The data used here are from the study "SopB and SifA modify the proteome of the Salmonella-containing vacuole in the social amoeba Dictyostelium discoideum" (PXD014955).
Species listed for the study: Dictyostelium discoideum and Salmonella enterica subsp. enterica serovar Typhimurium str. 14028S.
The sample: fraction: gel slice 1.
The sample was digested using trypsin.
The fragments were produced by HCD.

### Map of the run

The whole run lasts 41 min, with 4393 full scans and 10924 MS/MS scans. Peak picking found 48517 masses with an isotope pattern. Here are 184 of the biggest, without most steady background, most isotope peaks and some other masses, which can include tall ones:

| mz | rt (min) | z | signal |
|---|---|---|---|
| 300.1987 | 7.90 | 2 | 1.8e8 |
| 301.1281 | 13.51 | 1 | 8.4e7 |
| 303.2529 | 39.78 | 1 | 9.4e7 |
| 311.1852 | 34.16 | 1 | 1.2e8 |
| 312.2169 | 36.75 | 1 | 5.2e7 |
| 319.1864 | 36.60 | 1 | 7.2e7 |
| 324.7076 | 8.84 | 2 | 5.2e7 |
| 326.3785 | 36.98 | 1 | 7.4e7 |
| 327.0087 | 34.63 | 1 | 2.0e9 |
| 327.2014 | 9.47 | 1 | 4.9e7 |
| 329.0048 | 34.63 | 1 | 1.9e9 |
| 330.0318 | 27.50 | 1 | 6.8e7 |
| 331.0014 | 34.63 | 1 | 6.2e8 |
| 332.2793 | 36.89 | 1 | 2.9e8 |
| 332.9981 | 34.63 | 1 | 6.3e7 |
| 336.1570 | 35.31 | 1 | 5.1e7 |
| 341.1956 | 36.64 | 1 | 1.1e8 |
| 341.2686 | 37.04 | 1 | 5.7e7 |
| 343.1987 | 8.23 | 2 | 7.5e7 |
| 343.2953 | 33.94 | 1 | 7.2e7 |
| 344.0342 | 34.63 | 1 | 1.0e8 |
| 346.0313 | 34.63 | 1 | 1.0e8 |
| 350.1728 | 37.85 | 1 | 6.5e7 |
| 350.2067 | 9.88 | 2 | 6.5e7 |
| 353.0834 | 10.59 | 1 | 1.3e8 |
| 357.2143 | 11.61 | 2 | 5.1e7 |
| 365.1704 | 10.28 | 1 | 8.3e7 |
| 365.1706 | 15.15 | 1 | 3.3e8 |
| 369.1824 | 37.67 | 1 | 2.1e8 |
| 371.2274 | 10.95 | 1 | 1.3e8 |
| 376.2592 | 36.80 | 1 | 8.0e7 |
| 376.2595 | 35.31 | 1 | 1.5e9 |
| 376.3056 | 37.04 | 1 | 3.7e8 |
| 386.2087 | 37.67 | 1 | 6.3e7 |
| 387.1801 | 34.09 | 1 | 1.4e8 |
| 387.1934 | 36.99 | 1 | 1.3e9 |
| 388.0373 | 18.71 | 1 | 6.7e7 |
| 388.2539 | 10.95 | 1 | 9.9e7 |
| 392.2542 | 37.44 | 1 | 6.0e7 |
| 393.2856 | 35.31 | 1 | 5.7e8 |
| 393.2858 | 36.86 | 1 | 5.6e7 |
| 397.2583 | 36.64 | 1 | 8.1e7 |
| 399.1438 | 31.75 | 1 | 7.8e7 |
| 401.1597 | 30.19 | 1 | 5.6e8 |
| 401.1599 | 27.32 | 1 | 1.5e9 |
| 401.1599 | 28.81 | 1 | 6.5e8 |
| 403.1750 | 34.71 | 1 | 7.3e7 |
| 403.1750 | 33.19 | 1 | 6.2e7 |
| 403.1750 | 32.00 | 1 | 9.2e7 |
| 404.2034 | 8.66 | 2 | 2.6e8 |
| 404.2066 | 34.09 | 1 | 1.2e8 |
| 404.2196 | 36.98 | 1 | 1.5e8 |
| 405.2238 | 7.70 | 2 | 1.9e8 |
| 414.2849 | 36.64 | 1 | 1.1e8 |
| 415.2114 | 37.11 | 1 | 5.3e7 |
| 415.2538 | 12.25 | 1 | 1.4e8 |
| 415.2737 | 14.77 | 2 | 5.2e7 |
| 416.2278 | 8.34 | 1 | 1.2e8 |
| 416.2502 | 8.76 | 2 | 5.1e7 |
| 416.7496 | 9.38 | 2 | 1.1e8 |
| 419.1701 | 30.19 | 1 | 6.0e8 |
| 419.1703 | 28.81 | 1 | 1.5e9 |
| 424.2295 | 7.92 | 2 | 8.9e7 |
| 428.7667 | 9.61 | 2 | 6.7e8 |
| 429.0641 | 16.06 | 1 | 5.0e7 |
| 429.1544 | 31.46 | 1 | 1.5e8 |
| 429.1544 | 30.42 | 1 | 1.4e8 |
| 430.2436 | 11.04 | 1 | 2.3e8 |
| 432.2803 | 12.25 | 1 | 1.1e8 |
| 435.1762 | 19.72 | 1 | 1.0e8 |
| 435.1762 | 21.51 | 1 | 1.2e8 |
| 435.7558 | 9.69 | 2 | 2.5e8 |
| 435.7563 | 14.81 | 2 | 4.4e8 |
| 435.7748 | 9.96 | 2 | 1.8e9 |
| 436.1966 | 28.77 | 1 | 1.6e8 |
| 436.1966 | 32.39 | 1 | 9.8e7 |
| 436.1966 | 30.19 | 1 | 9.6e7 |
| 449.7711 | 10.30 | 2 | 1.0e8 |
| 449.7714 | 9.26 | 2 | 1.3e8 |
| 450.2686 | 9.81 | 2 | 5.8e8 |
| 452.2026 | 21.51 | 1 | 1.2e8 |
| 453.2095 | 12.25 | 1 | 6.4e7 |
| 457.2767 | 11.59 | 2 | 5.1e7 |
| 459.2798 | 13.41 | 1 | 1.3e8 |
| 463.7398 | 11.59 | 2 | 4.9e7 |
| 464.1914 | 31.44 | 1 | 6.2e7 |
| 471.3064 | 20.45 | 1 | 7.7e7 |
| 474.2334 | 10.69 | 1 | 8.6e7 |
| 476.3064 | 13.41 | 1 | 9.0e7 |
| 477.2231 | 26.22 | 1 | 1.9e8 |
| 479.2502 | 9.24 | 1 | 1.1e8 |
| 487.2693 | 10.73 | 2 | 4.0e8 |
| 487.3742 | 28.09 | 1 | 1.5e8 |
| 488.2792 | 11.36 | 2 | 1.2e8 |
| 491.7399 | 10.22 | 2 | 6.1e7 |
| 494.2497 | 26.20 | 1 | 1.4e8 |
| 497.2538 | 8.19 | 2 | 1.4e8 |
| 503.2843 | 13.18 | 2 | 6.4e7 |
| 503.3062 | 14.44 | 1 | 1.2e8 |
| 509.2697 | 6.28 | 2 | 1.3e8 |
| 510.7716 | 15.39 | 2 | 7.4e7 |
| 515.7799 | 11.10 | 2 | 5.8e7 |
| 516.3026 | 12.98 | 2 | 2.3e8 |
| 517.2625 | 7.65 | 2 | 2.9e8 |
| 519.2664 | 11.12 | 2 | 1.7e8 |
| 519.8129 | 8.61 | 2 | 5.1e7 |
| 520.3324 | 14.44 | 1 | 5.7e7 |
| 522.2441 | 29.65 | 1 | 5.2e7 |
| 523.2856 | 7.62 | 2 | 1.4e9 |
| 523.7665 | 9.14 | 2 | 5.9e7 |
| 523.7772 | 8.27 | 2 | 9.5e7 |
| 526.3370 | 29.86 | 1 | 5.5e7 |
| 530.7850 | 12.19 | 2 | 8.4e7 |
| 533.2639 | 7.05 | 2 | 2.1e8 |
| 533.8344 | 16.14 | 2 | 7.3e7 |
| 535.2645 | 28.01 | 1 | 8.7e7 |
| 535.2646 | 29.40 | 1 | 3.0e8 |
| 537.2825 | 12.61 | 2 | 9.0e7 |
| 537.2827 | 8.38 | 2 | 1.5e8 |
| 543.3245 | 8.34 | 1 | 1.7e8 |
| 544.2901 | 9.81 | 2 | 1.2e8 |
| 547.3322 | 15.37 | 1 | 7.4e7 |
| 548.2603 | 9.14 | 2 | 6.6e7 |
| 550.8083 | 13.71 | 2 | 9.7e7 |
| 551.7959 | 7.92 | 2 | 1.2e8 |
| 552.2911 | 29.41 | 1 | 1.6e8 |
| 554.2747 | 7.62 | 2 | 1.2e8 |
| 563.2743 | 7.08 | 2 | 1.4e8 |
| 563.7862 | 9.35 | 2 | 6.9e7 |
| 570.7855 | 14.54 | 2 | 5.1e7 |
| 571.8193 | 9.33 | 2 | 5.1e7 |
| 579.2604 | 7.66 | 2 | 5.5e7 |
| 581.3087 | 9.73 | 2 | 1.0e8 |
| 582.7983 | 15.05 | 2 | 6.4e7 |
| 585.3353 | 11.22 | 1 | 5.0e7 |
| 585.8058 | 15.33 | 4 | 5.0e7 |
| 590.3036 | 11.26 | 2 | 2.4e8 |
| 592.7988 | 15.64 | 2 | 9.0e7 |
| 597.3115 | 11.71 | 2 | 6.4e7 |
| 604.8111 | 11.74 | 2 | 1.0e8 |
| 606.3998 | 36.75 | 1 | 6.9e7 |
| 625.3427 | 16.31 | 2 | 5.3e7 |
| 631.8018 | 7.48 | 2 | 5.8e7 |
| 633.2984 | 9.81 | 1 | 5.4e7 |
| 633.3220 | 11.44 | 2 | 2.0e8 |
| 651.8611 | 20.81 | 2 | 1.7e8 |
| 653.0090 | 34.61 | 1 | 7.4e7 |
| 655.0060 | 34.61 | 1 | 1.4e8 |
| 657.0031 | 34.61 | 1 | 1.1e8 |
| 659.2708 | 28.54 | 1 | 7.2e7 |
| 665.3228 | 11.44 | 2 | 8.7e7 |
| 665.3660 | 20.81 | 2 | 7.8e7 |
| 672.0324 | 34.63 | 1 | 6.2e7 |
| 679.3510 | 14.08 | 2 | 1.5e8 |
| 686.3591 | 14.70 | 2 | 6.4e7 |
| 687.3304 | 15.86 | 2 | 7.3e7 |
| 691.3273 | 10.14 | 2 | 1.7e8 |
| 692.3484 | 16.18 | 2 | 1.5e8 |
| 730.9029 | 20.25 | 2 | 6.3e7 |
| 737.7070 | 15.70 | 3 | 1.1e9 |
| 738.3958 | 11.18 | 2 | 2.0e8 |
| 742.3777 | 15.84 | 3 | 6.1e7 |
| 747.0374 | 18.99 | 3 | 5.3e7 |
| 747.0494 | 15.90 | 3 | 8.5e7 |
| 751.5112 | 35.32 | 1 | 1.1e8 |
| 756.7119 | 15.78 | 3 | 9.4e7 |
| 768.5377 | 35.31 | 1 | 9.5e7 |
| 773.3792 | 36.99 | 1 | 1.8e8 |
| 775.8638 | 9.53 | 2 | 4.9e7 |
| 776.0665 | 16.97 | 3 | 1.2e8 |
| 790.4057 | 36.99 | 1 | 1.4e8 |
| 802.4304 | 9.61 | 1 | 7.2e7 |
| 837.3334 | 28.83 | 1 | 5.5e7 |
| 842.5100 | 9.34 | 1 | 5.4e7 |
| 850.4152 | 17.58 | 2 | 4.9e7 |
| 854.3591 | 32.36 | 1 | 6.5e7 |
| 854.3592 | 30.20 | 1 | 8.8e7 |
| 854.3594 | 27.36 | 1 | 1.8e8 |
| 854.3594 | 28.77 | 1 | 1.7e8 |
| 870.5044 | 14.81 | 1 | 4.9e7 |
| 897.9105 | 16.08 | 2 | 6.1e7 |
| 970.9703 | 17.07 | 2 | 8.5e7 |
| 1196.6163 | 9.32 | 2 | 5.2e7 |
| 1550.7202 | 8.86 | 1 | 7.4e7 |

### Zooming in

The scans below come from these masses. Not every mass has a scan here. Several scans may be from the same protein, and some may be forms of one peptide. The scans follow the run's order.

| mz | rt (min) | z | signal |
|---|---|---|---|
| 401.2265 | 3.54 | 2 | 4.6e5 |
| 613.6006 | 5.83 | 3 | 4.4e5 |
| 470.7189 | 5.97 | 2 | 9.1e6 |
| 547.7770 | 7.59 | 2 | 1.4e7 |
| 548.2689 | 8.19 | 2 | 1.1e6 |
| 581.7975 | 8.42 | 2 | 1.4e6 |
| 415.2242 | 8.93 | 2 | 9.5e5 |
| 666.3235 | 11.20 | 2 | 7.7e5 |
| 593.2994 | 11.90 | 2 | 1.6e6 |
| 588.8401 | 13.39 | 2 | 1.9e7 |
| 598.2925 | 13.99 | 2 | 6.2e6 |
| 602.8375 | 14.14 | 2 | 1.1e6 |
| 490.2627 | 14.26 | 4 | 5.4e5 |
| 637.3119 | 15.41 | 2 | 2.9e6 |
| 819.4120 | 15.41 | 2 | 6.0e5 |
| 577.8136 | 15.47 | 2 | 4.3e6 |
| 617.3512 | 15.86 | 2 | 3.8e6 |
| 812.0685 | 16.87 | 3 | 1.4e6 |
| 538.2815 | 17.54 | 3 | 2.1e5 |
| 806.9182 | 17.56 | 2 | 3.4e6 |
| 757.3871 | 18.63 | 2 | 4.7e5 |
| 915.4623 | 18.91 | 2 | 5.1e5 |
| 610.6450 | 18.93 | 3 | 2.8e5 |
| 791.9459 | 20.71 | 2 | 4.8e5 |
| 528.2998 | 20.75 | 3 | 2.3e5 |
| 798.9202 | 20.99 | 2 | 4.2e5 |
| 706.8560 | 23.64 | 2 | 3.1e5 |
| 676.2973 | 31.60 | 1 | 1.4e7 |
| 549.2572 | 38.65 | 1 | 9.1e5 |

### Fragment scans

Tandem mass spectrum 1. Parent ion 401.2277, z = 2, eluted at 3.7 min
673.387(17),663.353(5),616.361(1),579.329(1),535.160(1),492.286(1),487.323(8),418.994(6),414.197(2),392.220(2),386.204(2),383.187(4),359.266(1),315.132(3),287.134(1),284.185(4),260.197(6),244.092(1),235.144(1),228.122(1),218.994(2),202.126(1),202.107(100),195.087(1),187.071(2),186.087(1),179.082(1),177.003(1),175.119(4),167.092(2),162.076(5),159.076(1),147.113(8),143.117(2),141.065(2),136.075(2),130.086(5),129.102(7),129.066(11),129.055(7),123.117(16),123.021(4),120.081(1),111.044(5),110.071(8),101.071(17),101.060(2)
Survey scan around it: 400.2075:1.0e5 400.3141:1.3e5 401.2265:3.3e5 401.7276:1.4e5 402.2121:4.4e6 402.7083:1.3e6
Call: GAGEGAVLK (almost certain, 99%)
From: Myosin-2 heavy chain (mhcA, P08799)
Peak identities: y1 +K = 147.11, y2 +L = 260.20, y3 +V = 359.27, y5 +GA = 487.32, y6 +E = 616.36, y7 +G = 673.39, b2 +GA = 129.07, b3 +G = 186.09, b4 +E = 315.13, y1-H2O = 129.10, y1-NH3 = 130.09, a2 = 101.07, a4 = 287.13, prec-H2O++ = 392.22, int GEG = 244.09

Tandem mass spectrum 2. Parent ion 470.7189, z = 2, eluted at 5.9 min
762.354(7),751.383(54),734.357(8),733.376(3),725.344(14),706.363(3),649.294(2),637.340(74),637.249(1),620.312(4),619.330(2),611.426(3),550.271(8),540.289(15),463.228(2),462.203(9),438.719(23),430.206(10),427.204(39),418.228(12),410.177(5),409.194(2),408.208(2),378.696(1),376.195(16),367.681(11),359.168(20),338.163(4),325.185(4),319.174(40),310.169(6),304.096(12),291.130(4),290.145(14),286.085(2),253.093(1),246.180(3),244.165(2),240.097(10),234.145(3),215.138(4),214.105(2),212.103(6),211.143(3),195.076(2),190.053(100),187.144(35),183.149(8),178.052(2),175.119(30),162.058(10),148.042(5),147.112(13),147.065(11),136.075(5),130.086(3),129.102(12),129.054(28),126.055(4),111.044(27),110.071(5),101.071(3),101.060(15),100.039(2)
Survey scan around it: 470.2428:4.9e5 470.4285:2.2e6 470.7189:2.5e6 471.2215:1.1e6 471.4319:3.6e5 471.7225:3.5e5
Call: [+42.0106]-M[+15.9949]NPIHDR (almost certain, 99%)
From: Myosin-2 heavy chain (mhcA, P08799)
Peak identities: y1 +R = 175.12, y2 +D = 290.15, y3 +H = 427.20, y4 +I = 540.29, y5 +P = 637.34, y5++ = 319.17, y6 +N = 751.38, y6++ = 376.20, b1 +[+42.0106]-M[+15.9949] = 190.05, b2 +N = 304.10, y3-H2O = 409.19, y3-NH3 = 410.18, y5-H2O = 619.33, y5-NH3 = 620.31, y5-H2O++ = 310.17, y6-H2O = 733.38, y6-NH3 = 734.36, y6-NH3++ = 367.68, b2-CH4SO = 240.10, b2-H2O = 286.09, a1 = 162.06, prec-CH4SO++ = 438.72, prec-NH3++ = 462.20, int PI-CO = 183.15, int PI = 211.14, int NP = 212.10, int HD = 253.09, int NPI = 325.19, int PIHD = 463.23, immonium H = 110.07

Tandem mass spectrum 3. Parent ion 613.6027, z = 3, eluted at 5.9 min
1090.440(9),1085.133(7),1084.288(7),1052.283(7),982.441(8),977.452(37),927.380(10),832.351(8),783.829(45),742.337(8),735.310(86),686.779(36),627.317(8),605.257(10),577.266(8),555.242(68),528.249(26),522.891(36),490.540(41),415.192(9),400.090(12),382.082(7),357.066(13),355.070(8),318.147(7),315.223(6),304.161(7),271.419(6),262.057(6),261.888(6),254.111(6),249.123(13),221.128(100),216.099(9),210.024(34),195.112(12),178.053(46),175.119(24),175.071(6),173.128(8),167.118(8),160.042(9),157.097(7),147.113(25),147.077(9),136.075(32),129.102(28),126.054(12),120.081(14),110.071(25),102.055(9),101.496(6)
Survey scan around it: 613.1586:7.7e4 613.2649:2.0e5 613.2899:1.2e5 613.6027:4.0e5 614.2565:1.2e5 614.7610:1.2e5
Call: SSPPPPSDEDSDVSHER picked at isotope +1 (almost certain, 99%)
From: ABC transporter A family member 3 (abcA3, Q54BT5)
Peak identities: y1 +R = 175.12, y2 +E = 304.16, y4 +SH = 528.25, y5 +V = 627.32, y6 +D = 742.34, y7++ +S = 415.19, y12++ = 686.78, y13++ +P = 735.31, y14++ +P = 783.83, y14+++ = 522.89, y15+++ +P = 555.24, b2 +SS = 175.07, b16++ = 832.35, y8-NH3 = 927.38, b3-H2O = 254.11, a2 = 147.08, immonium E = 102.06, immonium H = 110.07

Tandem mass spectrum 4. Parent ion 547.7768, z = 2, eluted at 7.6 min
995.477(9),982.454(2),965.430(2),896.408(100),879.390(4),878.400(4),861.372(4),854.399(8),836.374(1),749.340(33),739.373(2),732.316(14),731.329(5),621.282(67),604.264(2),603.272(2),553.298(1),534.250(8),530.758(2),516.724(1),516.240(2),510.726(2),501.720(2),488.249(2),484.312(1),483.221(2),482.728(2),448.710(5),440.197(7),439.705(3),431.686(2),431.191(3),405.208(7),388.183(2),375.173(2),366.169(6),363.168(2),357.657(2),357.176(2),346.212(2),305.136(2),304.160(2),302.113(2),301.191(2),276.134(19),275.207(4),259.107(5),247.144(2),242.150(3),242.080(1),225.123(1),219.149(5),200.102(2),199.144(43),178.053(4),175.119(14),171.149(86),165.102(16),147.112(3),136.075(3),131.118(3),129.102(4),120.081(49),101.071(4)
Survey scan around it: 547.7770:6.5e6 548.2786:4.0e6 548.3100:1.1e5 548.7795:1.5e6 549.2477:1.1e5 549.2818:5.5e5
Call: VVFQSETER (almost certain, 99%)
From: Myosin-2 heavy chain (mhcA, P08799)
Peak identities: y1 +R = 175.12, y2 +E = 304.16, y3 +T = 405.21, y4 +E = 534.25, y5 +S = 621.28, y6 +Q = 749.34, y6++ = 375.17, y7 +F = 896.41, y7++ = 448.71, y8 +V = 995.48, b2 +VV = 199.14, b3 +F = 346.21, y3-NH3 = 388.18, y4-H2O = 516.24, y5-H2O = 603.27, y6-H2O = 731.33, y6-NH3 = 732.32, y6-H2O++ = 366.17, y7-H2O = 878.40, y7-NH3 = 879.39, y7-H2O++ = 439.71, y7-NH3++ = 440.20, a2 = 171.15, int VF-CO = 219.15, int VF = 247.14, int FQ = 276.13, int FQS = 363.17, immonium Q = 101.07, immonium F = 120.08

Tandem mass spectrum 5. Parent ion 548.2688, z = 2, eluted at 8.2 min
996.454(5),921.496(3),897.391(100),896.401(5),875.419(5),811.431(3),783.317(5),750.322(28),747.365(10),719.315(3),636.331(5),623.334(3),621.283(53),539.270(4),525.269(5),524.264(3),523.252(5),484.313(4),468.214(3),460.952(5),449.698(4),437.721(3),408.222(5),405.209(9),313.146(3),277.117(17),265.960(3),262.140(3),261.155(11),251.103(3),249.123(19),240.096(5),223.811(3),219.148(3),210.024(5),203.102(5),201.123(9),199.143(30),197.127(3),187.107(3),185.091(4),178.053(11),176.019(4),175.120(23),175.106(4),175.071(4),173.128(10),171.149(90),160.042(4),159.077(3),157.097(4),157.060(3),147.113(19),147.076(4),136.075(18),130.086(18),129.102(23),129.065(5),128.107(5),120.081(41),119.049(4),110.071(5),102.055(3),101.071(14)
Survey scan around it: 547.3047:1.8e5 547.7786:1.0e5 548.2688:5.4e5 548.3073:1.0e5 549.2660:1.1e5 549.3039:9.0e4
Against scan 4, this peptide measures about 0.98 Da heavier. Shared peaks include that scan's b2, y1, y3 and y5. Moved by the same mass: that scan's y6 to 750.32, y7 to 897.39, y8 to 996.45.
Call: VVFQ[+0.9840]SETER (almost certain, 99%)
From: Myosin-2 heavy chain (mhcA, P08799)
Peak identities: y1 +R = 175.12, y3 +TE = 405.21, y5 +SE = 621.28, y6 +Q[+0.9840] = 750.32, y7 +F = 897.39, y8 +V = 996.45, b2 +VV = 199.14, a2 = 171.15, prec-H2O++ = 539.27, int FQ[+0.9840]-CO = 249.12, int FQ[+0.9840] = 277.12, immonium E = 102.06, immonium F = 120.08

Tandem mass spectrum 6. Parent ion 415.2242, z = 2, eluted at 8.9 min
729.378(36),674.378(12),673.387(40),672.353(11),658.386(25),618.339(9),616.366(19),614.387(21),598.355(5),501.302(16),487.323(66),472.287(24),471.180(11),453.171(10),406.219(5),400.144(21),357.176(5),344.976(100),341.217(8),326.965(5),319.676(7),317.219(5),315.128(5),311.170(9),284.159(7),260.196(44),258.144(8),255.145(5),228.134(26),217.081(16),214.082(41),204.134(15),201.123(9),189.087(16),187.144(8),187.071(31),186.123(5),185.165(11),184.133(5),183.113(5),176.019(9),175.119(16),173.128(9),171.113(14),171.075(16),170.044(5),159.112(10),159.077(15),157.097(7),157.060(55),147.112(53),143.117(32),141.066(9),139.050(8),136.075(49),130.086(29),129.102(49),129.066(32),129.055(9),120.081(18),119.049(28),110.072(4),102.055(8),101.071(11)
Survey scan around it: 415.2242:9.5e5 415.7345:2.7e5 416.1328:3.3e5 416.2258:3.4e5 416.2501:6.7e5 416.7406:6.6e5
Relative to scan 1, this peptide measures about 27.99 Da heavier. Recurring here: scan 1's y1, y2, y5, y6 and y7. Moved by the same mass: that scan's b2 to 157.06, b3 to 214.08.
Call: [+27.9949]-GAGEGAVLK (highly likely, 90%)
From: Myosin-2 heavy chain (mhcA, P08799)
Peak identities: y1 +K = 147.11, y2 +L = 260.20, y5 +GAV = 487.32, y6 +E = 616.37, y7 +G = 673.39, b2 +[+27.9949]-GA = 157.06, b3 +G = 214.08, b5 +EG = 400.14, b6 +A = 471.18, y1-H2O = 129.10, y1-NH3 = 130.09, y6-H2O = 598.36, b2-H2O = 139.05, b6-H2O = 453.17, a2 = 129.07, prec-H2O++ = 406.22, int GAV = 228.13, int AGEG = 315.13, int GAVL = 341.22, int EGAV = 357.18, immonium E = 102.06

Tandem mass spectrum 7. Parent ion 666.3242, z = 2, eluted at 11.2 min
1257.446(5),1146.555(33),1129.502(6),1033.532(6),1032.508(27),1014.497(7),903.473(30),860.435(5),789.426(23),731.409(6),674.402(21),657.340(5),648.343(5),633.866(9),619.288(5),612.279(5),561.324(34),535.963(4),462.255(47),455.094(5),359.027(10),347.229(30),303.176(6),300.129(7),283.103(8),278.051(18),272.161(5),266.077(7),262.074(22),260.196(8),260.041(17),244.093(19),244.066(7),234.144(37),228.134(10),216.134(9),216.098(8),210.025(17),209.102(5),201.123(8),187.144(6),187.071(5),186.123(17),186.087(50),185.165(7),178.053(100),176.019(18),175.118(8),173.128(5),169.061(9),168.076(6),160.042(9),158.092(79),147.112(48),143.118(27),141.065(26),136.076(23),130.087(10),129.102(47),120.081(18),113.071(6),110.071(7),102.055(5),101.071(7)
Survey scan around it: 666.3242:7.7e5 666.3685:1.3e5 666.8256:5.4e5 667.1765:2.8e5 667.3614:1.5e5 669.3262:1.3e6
Call: NANENDLVDLSK (almost certain, 99%)
From: ABC transporter A family member 3 (abcA3, Q54BT5)
Peak identities: y1 +K = 147.11, y2 +S = 234.14, y3 +L = 347.23, y4 +D = 462.26, y5 +V = 561.32, y6 +L = 674.40, y7 +D = 789.43, y8 +N = 903.47, y9 +E = 1032.51, y10 +N = 1146.56, b2 +NA = 186.09, b3 +N = 300.13, y1-H2O = 129.10, y1-NH3 = 130.09, y2-H2O = 216.13, y9-H2O = 1014.50, b2-H2O = 168.08, b2-NH3 = 169.06, b3-NH3 = 283.10, a2 = 158.09, int LS-CO = 173.13, int LS = 201.12, int NE-CO = 216.10, int NE = 244.09, immonium E = 102.06

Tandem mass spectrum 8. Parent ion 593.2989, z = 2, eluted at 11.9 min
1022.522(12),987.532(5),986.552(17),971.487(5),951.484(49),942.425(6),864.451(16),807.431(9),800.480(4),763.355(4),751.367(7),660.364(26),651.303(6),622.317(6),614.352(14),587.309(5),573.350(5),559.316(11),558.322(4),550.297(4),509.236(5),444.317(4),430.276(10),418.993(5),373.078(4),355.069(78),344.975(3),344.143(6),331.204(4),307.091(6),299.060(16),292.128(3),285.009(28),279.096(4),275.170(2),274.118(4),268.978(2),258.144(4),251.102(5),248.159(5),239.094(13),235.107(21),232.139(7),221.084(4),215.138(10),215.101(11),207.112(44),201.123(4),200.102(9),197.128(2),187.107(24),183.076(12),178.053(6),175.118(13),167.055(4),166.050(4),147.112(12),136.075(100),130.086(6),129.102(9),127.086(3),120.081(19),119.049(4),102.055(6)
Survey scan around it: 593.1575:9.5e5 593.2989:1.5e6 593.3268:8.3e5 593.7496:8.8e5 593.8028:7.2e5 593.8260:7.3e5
Call: YASGFTEVVGR (almost certain, 99%)
From: ABC transporter A family member 3 (abcA3, Q54BT5)
Peak identities: y1 +R = 175.12, y2 +G = 232.14, y3 +V = 331.20, y4 +V = 430.28, y5 +E = 559.32, y6 +T = 660.36, y7 +F = 807.43, y8 +G = 864.45, y9 +S = 951.48, y10 +A = 1022.52, b2 +YA = 235.11, a2 = 207.11, int SGF-H2O = 274.12, int SGF = 292.13, immonium E = 102.06, immonium F = 120.08, immonium Y = 136.08

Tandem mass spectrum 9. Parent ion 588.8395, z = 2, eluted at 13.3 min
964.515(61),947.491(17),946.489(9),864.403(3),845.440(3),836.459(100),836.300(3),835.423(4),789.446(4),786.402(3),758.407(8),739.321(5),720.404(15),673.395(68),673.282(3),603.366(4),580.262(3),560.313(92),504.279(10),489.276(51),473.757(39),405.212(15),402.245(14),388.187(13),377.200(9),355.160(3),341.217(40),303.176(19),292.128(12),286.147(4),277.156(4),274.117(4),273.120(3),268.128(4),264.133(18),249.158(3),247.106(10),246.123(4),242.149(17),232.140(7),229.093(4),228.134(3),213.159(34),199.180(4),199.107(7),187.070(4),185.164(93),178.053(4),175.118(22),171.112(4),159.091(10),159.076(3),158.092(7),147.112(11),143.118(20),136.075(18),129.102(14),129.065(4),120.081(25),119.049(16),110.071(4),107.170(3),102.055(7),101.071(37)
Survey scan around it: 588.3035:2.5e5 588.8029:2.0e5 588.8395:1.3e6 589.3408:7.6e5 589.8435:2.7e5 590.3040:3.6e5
Call: VIQYLASVAGR (almost certain, 99%)
From: Myosin-2 heavy chain (mhcA, P08799)
Peak identities: y1 +R = 175.12, y2 +G = 232.14, y3 +A = 303.18, y4 +V = 402.25, y5 +S = 489.28, y6 +A = 560.31, y7 +L = 673.40, y8 +Y = 836.46, y9 +Q = 964.52, b2 +VI = 213.16, b3 +Q = 341.22, b4 +Y = 504.28, y1-NH3 = 158.09, y3-NH3 = 286.15, y9-NH3 = 947.49, y9-H2O++ = 473.76, b7-NH3 = 758.41, a2 = 185.16, int AG = 129.07, int VA-CO = 143.12, int AS = 159.08, int VA = 171.11, int VAG = 228.13, int IQ = 242.15, int QY-CO = 264.13, int QY = 292.13, int IQY = 405.21, immonium Q = 101.07, immonium Y = 136.08

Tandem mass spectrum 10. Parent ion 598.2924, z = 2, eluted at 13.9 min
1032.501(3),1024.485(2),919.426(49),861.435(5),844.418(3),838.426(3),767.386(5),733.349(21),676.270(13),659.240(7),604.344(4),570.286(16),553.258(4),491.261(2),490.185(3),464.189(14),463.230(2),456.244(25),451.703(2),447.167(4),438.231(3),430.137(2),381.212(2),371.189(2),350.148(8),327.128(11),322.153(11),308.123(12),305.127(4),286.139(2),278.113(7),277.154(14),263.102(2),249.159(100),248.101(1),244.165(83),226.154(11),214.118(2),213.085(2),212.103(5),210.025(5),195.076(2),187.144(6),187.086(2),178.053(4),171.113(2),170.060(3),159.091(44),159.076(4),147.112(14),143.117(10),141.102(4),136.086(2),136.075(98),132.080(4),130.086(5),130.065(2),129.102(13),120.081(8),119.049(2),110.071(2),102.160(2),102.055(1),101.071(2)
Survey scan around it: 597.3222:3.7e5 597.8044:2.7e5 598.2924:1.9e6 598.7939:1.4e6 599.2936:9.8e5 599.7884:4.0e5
Call: YIWYNPDPK (almost certain, 99%)
From: Myosin-2 heavy chain (mhcA, P08799)
Peak identities: y1 +K = 147.11, y2 +P = 244.17, y4 +PD = 456.24, y5 +N = 570.29, y6 +Y = 733.35, y7 +W = 919.43, b2 +YI = 277.15, b3 +W = 463.23, y1-H2O = 129.10, y1-NH3 = 130.09, y2-H2O = 226.15, y4-H2O = 438.23, y5-NH3 = 553.26, y7-NH3++ = 451.70, a2 = 249.16, int NP = 212.10, int PD = 213.09, int YN = 278.11, int WY-CO = 322.15, int NPD = 327.13, int WY = 350.15, int WYN = 464.19, immonium Y = 136.08, immonium W = 159.09
Probably mixed in: GLDAASALDYAK (2+, m/z 597.80): b2 = 171.11, b3 = 286.14, y3 = 381.21, y7 = 767.39, y8 = 838.43, y10 = 1024.49

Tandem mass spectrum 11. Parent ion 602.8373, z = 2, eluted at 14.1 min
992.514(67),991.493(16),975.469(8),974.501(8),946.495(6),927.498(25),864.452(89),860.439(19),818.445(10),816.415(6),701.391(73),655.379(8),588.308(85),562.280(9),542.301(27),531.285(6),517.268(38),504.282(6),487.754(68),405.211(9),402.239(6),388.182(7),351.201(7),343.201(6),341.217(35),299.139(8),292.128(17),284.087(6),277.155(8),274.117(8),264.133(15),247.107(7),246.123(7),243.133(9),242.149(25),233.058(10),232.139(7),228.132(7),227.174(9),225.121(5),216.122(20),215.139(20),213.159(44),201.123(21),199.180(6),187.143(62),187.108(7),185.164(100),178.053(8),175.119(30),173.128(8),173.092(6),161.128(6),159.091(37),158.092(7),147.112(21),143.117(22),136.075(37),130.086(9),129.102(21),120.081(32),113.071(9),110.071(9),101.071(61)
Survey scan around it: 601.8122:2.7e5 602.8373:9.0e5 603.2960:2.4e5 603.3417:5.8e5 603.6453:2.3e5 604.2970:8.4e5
Relative to scan 9, the neutral mass is about 28.00 Da heavier. Shared peaks include scan 9's b2, b3, b4, y1, y2 and y4. Shifted by that mass: scan 9's y5 to 517.27, y6 to 588.31, y7 to 701.39, y8 to 864.45, y9 to 992.51.
Call: VIQYLAS[+27.9949]VAGR (highly likely, 90%)
From: Myosin-2 heavy chain (mhcA, P08799)
Peak identities: y1 +R = 175.12, y2 +G = 232.14, y4 +VA = 402.24, y5 +S[+27.9949] = 517.27, y6 +A = 588.31, y7 +L = 701.39, y7++ = 351.20, y8 +Y = 864.45, y9 +Q = 992.51, b2 +VI = 213.16, b3 +Q = 341.22, b4 +Y = 504.28, y1-NH3 = 158.09, y9-H2O = 974.50, y9-H2O++ = 487.75, a2 = 185.16, int VAG = 228.13, int IQ = 242.15, int QY-CO = 264.13, int YL = 277.16, int QY = 292.13, int IQY = 405.21, immonium Q = 101.07, immonium Y = 136.08

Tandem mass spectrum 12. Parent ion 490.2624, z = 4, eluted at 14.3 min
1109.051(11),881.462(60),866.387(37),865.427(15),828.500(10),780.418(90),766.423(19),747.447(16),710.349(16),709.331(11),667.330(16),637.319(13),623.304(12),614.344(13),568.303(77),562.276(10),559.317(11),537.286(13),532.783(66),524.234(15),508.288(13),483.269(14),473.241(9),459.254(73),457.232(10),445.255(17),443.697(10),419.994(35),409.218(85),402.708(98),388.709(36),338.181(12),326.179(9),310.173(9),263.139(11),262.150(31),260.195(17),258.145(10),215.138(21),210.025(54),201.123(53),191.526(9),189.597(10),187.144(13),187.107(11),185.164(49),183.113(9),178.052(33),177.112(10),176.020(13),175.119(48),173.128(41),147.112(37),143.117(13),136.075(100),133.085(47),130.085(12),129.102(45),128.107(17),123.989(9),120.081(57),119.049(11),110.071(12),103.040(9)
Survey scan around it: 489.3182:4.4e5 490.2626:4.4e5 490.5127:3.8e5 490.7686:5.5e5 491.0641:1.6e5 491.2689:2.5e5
Call: RNEVAPHIFAISDVAYR (almost certain, 99%)
From: Myosin-2 heavy chain (mhcA, P08799)
Peak identities: y1 +R = 175.12, y2 +Y = 338.18, y3 +A = 409.22, y4 +V = 508.29, y6 +SD = 710.35, b7++ = 402.71, b8++ +I = 459.25, b9++ +F = 532.78, b10++ +A = 568.30, immonium H = 110.07, immonium F = 120.08, immonium Y = 136.08

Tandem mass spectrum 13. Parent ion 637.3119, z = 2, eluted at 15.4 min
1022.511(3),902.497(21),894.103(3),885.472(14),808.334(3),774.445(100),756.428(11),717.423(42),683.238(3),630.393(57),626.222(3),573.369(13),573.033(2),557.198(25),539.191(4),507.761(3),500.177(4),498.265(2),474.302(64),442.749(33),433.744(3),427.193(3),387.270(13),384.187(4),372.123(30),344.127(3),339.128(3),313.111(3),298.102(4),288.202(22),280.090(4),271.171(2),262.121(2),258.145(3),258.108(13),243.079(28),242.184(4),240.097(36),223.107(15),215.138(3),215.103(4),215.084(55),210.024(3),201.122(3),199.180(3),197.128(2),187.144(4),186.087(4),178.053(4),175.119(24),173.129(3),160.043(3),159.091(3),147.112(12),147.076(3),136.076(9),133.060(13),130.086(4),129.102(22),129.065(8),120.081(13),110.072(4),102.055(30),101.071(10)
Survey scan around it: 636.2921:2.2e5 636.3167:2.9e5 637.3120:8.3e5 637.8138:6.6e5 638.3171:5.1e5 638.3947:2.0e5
Call: C[+39.9949]VEQGSGVSVLR (more likely than not, 75%)
From: STAS domain-containing protein (DDB_G0268060, Q55FK8), if the peptide is right
Peak identities: y1 +R = 175.12, y2 +L = 288.20, y3 +V = 387.27, y4 +S = 474.30, y5 +V = 573.37, y6 +G = 630.39, y7 +S = 717.42, y8 +G = 774.45, y9 +Q = 902.50, b2 +C[+39.9949]V = 243.08, b3 +E = 372.12, b4 +Q = 500.18, b5 +G = 557.20, y8-H2O = 756.43, y9-NH3 = 885.47, y9-H2O++ = 442.75, y10-NH3++ = 507.76, b5-H2O = 539.19, b6-H2O = 626.22, b7-H2O = 683.24, a2 = 215.08, a3 = 344.13, int QG = 186.09, int EQ-H2O = 240.10, int EQ = 258.11, immonium Q = 101.07, immonium E = 102.06

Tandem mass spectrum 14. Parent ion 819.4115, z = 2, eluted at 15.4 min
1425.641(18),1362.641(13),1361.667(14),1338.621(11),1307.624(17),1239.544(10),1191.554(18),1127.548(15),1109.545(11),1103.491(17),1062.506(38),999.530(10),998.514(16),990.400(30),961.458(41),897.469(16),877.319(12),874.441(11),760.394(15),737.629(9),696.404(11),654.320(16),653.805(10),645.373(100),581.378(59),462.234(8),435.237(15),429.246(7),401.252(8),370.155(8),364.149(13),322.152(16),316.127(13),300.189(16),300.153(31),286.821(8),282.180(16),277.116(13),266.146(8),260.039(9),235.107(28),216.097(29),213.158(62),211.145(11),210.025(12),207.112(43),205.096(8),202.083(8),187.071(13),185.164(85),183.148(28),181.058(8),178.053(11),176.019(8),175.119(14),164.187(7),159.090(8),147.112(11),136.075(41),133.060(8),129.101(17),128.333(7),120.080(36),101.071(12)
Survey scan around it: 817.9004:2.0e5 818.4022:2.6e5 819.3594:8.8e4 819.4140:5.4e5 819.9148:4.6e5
Call: VLSFETSNDPIIM[+15.9949]R (almost certain, 99%)
From: ABC transporter A family member 3 (abcA3, Q54BT5)
Peak identities: y1 +R = 175.12, y2 +M[+15.9949] = 322.15, y3 +I = 435.24, y5 +PI = 645.37, y6 +D = 760.39, y7 +N = 874.44, y8 +S = 961.46, y9 +T = 1062.51, y10 +E = 1191.55, y11 +F = 1338.62, y12 +S = 1425.64, b2 +VL = 213.16, b3 +S = 300.19, y8-CH4SO = 897.47, y9-CH4SO = 998.51, b3-H2O = 282.18, b4-H2O = 429.25, a2 = 185.16, int SF-CO = 207.11, int SF = 235.11, int FE = 277.12, int SFE = 364.15, immonium F = 120.08

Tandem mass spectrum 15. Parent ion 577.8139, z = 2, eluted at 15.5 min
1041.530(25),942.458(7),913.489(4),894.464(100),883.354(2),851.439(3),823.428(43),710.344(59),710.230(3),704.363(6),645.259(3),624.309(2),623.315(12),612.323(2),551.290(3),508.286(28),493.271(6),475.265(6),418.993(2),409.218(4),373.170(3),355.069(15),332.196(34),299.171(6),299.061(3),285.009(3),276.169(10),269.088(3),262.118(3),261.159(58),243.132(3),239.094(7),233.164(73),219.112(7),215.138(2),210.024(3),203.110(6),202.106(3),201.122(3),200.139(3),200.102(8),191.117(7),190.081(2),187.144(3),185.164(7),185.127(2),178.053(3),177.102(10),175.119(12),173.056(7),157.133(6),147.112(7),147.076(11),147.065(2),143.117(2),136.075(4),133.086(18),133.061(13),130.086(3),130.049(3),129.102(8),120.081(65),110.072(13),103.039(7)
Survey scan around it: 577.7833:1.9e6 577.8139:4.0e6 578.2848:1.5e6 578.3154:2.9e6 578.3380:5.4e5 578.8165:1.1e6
Against scan 12, the neutral mass is about 803.41 Da lighter. Shared peaks include that scan's y1, y3, y4 and y6.
Call: IFAISDVAYR (almost certain, 99%)
From: Myosin-2 heavy chain (mhcA, P08799)
Peak identities: y1 +R = 175.12, y3 +AY = 409.22, y4 +V = 508.29, y5 +D = 623.32, y6 +S = 710.34, y7 +I = 823.43, y8 +A = 894.46, y9 +F = 1041.53, b2 +IF = 261.16, b3 +A = 332.20, a2 = 233.16, int AI-CO = 157.13, int AI = 185.13, int FA-CO = 191.12, int IS = 201.12, int FA = 219.11, int SDVA = 373.17, immonium F = 120.08, immonium Y = 136.08

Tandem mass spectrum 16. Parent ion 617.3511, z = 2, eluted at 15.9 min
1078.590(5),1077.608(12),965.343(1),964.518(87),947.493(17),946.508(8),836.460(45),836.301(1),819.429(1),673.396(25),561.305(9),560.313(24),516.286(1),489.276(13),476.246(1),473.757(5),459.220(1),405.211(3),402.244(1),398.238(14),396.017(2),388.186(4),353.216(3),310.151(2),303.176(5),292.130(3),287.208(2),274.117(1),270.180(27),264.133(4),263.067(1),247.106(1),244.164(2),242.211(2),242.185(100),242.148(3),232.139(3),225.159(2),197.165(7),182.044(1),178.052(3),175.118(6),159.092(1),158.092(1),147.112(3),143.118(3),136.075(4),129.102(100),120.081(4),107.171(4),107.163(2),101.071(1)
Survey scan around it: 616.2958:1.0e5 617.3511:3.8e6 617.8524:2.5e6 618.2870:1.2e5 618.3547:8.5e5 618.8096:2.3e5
Against scan 9, the neutral mass is about 57.02 Da heavier. Shared peaks include that scan's y2, y3, y4, y5, y6, y7, y8 and y9. Shifted by that mass: scan 9's b2 to 270.18, b3 to 398.24, b4 to 561.31.
Call: [+57.0215]-VIQYLASVAGR (highly likely, 85%)
From: Myosin-2 heavy chain (mhcA, P08799)
Peak identities: y1 +R = 175.12, y2 +G = 232.14, y3 +A = 303.18, y4 +V = 402.24, y5 +S = 489.28, y6 +A = 560.31, y7 +L = 673.40, y8 +Y = 836.46, y9 +Q = 964.52, y10 +I = 1077.61, b2 +[+57.0215]-VI = 270.18, b3 +Q = 398.24, b4 +Y = 561.31, y1-NH3 = 158.09, y8-NH3 = 819.43, y9-H2O = 946.51, y9-NH3 = 947.49, y9-H2O++ = 473.76, a1 = 129.10, a2 = 242.19, int IQ = 242.15, int QY-CO = 264.13, int QY = 292.13, int IQY = 405.21, int QYLA = 476.25, immonium Q = 101.07, immonium Y = 136.08

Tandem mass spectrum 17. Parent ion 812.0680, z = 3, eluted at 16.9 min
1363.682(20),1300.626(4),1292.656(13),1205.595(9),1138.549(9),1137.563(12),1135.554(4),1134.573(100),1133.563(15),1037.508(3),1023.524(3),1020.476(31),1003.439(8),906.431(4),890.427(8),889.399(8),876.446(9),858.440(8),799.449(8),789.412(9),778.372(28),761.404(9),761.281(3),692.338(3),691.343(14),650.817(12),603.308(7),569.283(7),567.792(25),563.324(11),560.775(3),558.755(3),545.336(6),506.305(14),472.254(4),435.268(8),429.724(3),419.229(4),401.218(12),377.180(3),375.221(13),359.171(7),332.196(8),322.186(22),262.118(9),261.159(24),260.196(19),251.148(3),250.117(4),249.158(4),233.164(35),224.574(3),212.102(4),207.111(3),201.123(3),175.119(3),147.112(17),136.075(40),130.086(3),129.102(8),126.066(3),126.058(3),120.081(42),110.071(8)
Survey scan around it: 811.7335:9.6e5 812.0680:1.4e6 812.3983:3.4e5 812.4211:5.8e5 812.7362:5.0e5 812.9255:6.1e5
Call: ALHLAGPESFNYLNQSGC[+57.0215]VDIK picked at isotope +1 (almost certain, 99%)
From: Myosin-2 heavy chain (mhcA, P08799)
Peak identities: y1 +K = 147.11, y2 +I = 260.20, y3 +D = 375.22, y6 +GC[+57.0215]V = 691.34, y7 +S = 778.37, y8 +Q = 906.43, y9 +N = 1020.48, y10 +L = 1133.56, b3 +ALH = 322.19, b4 +L = 435.27, b5 +A = 506.31, b6 +G = 563.32, b8 +PE = 789.41, b9 +S = 876.45, b10 +F = 1023.52, b11 +N = 1137.56, b11++ = 569.28, b12 +Y = 1300.63, b12++ = 650.82, y1-H2O = 129.10, y1-NH3 = 130.09, y8-NH3 = 889.40, y9-NH3 = 1003.44, b9-H2O = 858.44, b9-H2O++ = 429.72, b11-NH3++ = 560.78, int LH = 251.15, int FN = 262.12, immonium H = 110.07, immonium F = 120.08, immonium Y = 136.08, y10 isotope = 1134.57

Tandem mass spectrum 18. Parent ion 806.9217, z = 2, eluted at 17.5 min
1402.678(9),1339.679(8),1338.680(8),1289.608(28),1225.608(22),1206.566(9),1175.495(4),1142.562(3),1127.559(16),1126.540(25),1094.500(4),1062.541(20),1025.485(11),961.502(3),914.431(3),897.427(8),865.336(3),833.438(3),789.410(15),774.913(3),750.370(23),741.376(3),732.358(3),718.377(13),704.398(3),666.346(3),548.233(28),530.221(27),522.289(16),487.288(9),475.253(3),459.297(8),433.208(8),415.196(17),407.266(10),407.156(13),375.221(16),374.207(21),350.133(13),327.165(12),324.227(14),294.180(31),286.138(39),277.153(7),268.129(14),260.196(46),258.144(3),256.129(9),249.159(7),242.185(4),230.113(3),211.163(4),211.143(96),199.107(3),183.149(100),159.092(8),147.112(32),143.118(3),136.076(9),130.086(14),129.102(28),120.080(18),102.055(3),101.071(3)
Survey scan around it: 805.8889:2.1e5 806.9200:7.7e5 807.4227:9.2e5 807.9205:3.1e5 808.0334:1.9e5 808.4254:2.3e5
Call: IPIYTQEM[+15.9949]VDIFK (almost certain, 99%)
From: Myosin-2 heavy chain (mhcA, P08799)
Peak identities: y1 +K = 147.11, y2 +F = 294.18, y3 +I = 407.27, y4 +D = 522.29, y7 +EM[+15.9949]V = 897.43, y8 +Q = 1025.49, y9 +T = 1126.54, y10 +Y = 1289.61, y11 +I = 1402.68, y12++ +P = 750.37, b2 +IP = 211.14, b3 +I = 324.23, b4 +Y = 487.29, b10 = 1206.57, y1-H2O = 129.10, y1-NH3 = 130.09, y2-NH3 = 277.15, y6-CH4SO = 704.40, y7-CH4SO = 833.44, y9-CH4SO = 1062.54, y10-CH4SO = 1225.61, y11-CH4SO = 1338.68, y12-CH4SO++ = 718.38, y12-H2O++ = 741.38, b10-CH4SO = 1142.56, a2 = 183.15, a4 = 459.30, prec-CH4SO++ = 774.91, int TQ = 230.11, int PIY = 374.21, int PIYT = 475.25, int PIYTQE = 732.36, immonium Q = 101.07, immonium E = 102.06, immonium F = 120.08, immonium Y = 136.08, y11-CH4SO isotope = 1339.68

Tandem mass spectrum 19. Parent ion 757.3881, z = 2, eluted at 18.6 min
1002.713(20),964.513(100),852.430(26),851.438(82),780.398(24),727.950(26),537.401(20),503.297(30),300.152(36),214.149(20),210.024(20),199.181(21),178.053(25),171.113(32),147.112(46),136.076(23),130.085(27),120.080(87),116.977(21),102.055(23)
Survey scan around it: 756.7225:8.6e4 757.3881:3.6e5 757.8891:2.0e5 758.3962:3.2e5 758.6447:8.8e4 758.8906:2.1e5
Call: LGESYIANYWGIK (almost certain, 99%)
From: ABC transporter A family member 3 (abcA3, Q54BT5)
Peak identities: y1 +K = 147.11, y4 +WGI = 503.30, y6 +NY = 780.40, y7 +A = 851.44, y8 +I = 964.51, b2 +LG = 171.11, b3 +E = 300.15, y1-NH3 = 130.09, immonium E = 102.06, immonium Y = 136.08

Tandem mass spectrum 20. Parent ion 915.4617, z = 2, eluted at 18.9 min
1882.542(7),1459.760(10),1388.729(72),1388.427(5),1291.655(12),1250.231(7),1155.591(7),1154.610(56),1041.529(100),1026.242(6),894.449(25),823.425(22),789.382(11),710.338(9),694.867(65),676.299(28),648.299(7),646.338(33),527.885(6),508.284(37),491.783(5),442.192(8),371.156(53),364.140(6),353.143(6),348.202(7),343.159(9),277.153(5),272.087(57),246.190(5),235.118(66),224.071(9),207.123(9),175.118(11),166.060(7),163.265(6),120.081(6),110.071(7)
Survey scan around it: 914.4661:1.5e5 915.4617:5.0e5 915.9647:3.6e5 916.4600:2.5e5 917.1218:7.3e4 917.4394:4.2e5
Compared with scan 12, this peptide measures about 128.11 Da lighter. Recurring here: scan 12's y1, y4 and y6.
Call: [+27.9949]-NEVAPHIFAISDVAYR (highly likely, 85%)
From: Myosin-2 heavy chain (mhcA, P08799)
Peak identities: y1 +R = 175.12, y4 +VAY = 508.28, y6 +SD = 710.34, y7 +I = 823.43, y8 +A = 894.45, y9 +F = 1041.53, y10 +I = 1154.61, y11 +H = 1291.66, y11++ = 646.34, y12 +P = 1388.73, y12++ = 694.87, y13 +A = 1459.76, b2 +[+27.9949]-NE = 272.09, b3 +V = 371.16, b4 +A = 442.19, b6 +PH = 676.30, b7 +I = 789.38, b3-H2O = 353.14, a3 = 343.16, int PH-CO = 207.12, int PH = 235.12, int PHI = 348.20, immonium H = 110.07, immonium F = 120.08

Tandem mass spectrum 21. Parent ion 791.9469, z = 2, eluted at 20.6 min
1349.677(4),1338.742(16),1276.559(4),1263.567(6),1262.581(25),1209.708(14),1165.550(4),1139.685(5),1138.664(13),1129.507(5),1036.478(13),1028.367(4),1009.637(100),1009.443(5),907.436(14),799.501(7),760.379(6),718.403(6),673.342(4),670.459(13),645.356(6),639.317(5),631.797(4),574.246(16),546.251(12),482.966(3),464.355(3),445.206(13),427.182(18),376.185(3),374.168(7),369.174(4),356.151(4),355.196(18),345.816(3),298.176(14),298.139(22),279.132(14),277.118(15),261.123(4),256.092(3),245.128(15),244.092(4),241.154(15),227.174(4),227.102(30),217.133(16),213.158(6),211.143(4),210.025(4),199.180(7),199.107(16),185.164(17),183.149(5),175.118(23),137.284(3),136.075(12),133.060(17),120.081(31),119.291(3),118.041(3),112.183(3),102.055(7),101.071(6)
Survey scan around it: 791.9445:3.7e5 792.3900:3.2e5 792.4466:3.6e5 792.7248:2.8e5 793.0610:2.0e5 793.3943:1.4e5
Call: FPEAEPIEGILLVR (almost certain, 99%)
From: STAS domain-containing protein (DDB_G0268060, Q55FK8)
Peak identities: y1 +R = 175.12, y6 = 670.46, y7 +E = 799.50, y9 +PI = 1009.64, y10 +E = 1138.66, y11 +A = 1209.71, y12 +E = 1338.74, y13++ +P = 718.40, b2 +FP = 245.13, b3 +E = 374.17, b4 +A = 445.21, b5 +E = 574.25, b3-H2O = 356.15, a2 = 217.13, a5 = 546.25, int PI-CO = 183.15, int LV-CO = 185.16, int PE-CO = 199.11, int IL-CO = 199.18, int PI = 211.14, int LV = 213.16, int PE = 227.10, int IL = 227.17, int PEA = 298.14, int PEAE = 427.18, immonium E = 102.06, immonium F = 120.08

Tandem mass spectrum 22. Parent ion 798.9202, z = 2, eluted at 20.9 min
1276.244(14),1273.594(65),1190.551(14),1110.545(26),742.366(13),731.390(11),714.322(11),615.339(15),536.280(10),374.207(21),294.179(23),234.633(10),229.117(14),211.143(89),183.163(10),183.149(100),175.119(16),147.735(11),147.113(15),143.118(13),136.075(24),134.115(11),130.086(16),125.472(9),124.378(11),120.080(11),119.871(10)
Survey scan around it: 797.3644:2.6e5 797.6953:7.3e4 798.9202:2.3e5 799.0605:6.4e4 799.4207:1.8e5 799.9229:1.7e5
Compared with scan 18, this peptide measures about 16.00 Da lighter. The peaks in common include that scan's b2, y1 and y2. Moved by the same mass, divided by the ion's charge: scan 18's b10 to 1190.55, y9 to 1110.55, y10 to 1273.59, y12++ to 742.37.
Call: IPIYTQEMVDIFK (almost certain, 99%)
From: Myosin-2 heavy chain (mhcA, P08799)
Peak identities: y1 +K = 147.11, y2 +F = 294.18, y9 = 1110.55, y10 +Y = 1273.59, y12++ +PI = 742.37, b2 +IP = 211.14, b10 = 1190.55, y1-NH3 = 130.09, a2 = 183.15, int DI = 229.12, int PIY = 374.21, immonium F = 120.08, immonium Y = 136.08

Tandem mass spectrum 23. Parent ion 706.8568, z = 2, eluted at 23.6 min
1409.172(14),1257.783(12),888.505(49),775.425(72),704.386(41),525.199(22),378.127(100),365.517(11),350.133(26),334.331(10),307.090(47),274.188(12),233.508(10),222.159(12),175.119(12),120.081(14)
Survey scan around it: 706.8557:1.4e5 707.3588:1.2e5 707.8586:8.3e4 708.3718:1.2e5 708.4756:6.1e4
Call: [+27.9949]-YDAFLASESILR (highly likely, 90%)
From: Large ribosomal subunit protein uL1 (rpl10a, Q86L05)
Peak identities: y1 +R = 175.12, y6 = 704.39, y7 +A = 775.43, y8 +L = 888.51, b2 +[+27.9949]-YD = 307.09, b3 +A = 378.13, b4 +F = 525.20, a3 = 350.13, immonium F = 120.08

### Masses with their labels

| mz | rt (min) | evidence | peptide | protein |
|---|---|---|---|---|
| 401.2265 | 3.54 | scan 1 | GAGEGAVLK | mhcA |
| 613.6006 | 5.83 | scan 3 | SSPPPPSDEDSDVSHER picked at isotope +1 | abcA3 |
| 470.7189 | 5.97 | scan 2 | [+42.0106]-M[+15.9949]NPIHDR | mhcA |
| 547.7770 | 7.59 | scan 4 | VVFQSETER | mhcA |
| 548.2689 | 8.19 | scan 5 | VVFQ[+0.9840]SETER | mhcA |
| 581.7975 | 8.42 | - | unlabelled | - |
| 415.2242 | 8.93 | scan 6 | [+27.9949]-GAGEGAVLK | mhcA |
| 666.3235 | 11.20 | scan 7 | NANENDLVDLSK | abcA3 |
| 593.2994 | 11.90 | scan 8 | YASGFTEVVGR | abcA3 |
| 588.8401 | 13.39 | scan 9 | VIQYLASVAGR | mhcA |
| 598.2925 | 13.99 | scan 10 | YIWYNPDPK | mhcA |
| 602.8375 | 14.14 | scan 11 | VIQYLAS[+27.9949]VAGR | mhcA |
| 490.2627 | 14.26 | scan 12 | RNEVAPHIFAISDVAYR | mhcA |
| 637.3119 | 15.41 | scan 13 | C[+39.9949]VEQGSGVSVLR (uncertain) | STAS domain-containing protein (Q55FK8), if the peptide is right |
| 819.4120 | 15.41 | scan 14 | VLSFETSNDPIIM[+15.9949]R | abcA3 |
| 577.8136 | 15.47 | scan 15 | IFAISDVAYR | mhcA |
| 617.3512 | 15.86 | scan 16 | [+57.0215]-VIQYLASVAGR | mhcA |
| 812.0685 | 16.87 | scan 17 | ALHLAGPESFNYLNQSGC[+57.0215]VDIK picked at isotope +1 | mhcA |
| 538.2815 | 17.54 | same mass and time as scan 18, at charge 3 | IPIYTQEM[+15.9949]VDIFK | mhcA |
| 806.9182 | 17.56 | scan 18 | IPIYTQEM[+15.9949]VDIFK | mhcA |
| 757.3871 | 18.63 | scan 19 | LGESYIANYWGIK | abcA3 |
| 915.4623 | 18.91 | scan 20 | [+27.9949]-NEVAPHIFAISDVAYR | mhcA |
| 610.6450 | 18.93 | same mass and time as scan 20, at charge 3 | [+27.9949]-NEVAPHIFAISDVAYR | mhcA |
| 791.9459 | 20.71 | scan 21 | FPEAEPIEGILLVR | STAS domain-containing protein (Q55FK8) |
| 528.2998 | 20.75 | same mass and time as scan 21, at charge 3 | FPEAEPIEGILLVR | STAS domain-containing protein (Q55FK8) |
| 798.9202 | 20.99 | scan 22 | IPIYTQEMVDIFK | mhcA |
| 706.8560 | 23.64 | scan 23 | [+27.9949]-YDAFLASESILR | rpl10a |
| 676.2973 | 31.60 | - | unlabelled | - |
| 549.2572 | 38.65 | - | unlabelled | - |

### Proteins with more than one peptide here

- Scans 1, 2, 4, 5, 6, 9, 10, 11, 12, 15, 16, 17, 18, 20 and 22: 10 peptides of Myosin-2 heavy chain (mhcA, P08799). These scans cover residues 1-7, 34-42, 132-144, 148-164, 192-202, 268-276, 295-316 and 362-370 of its 2116 residues.
- Scans 3, 7, 8, 14 and 19: 5 peptides of ABC transporter A family member 3 (abcA3, Q54BT5). These scans cover residues 58-68, 456-467, 1210-1222, 1263-1279 and 1282-1295 of its 1702 residues.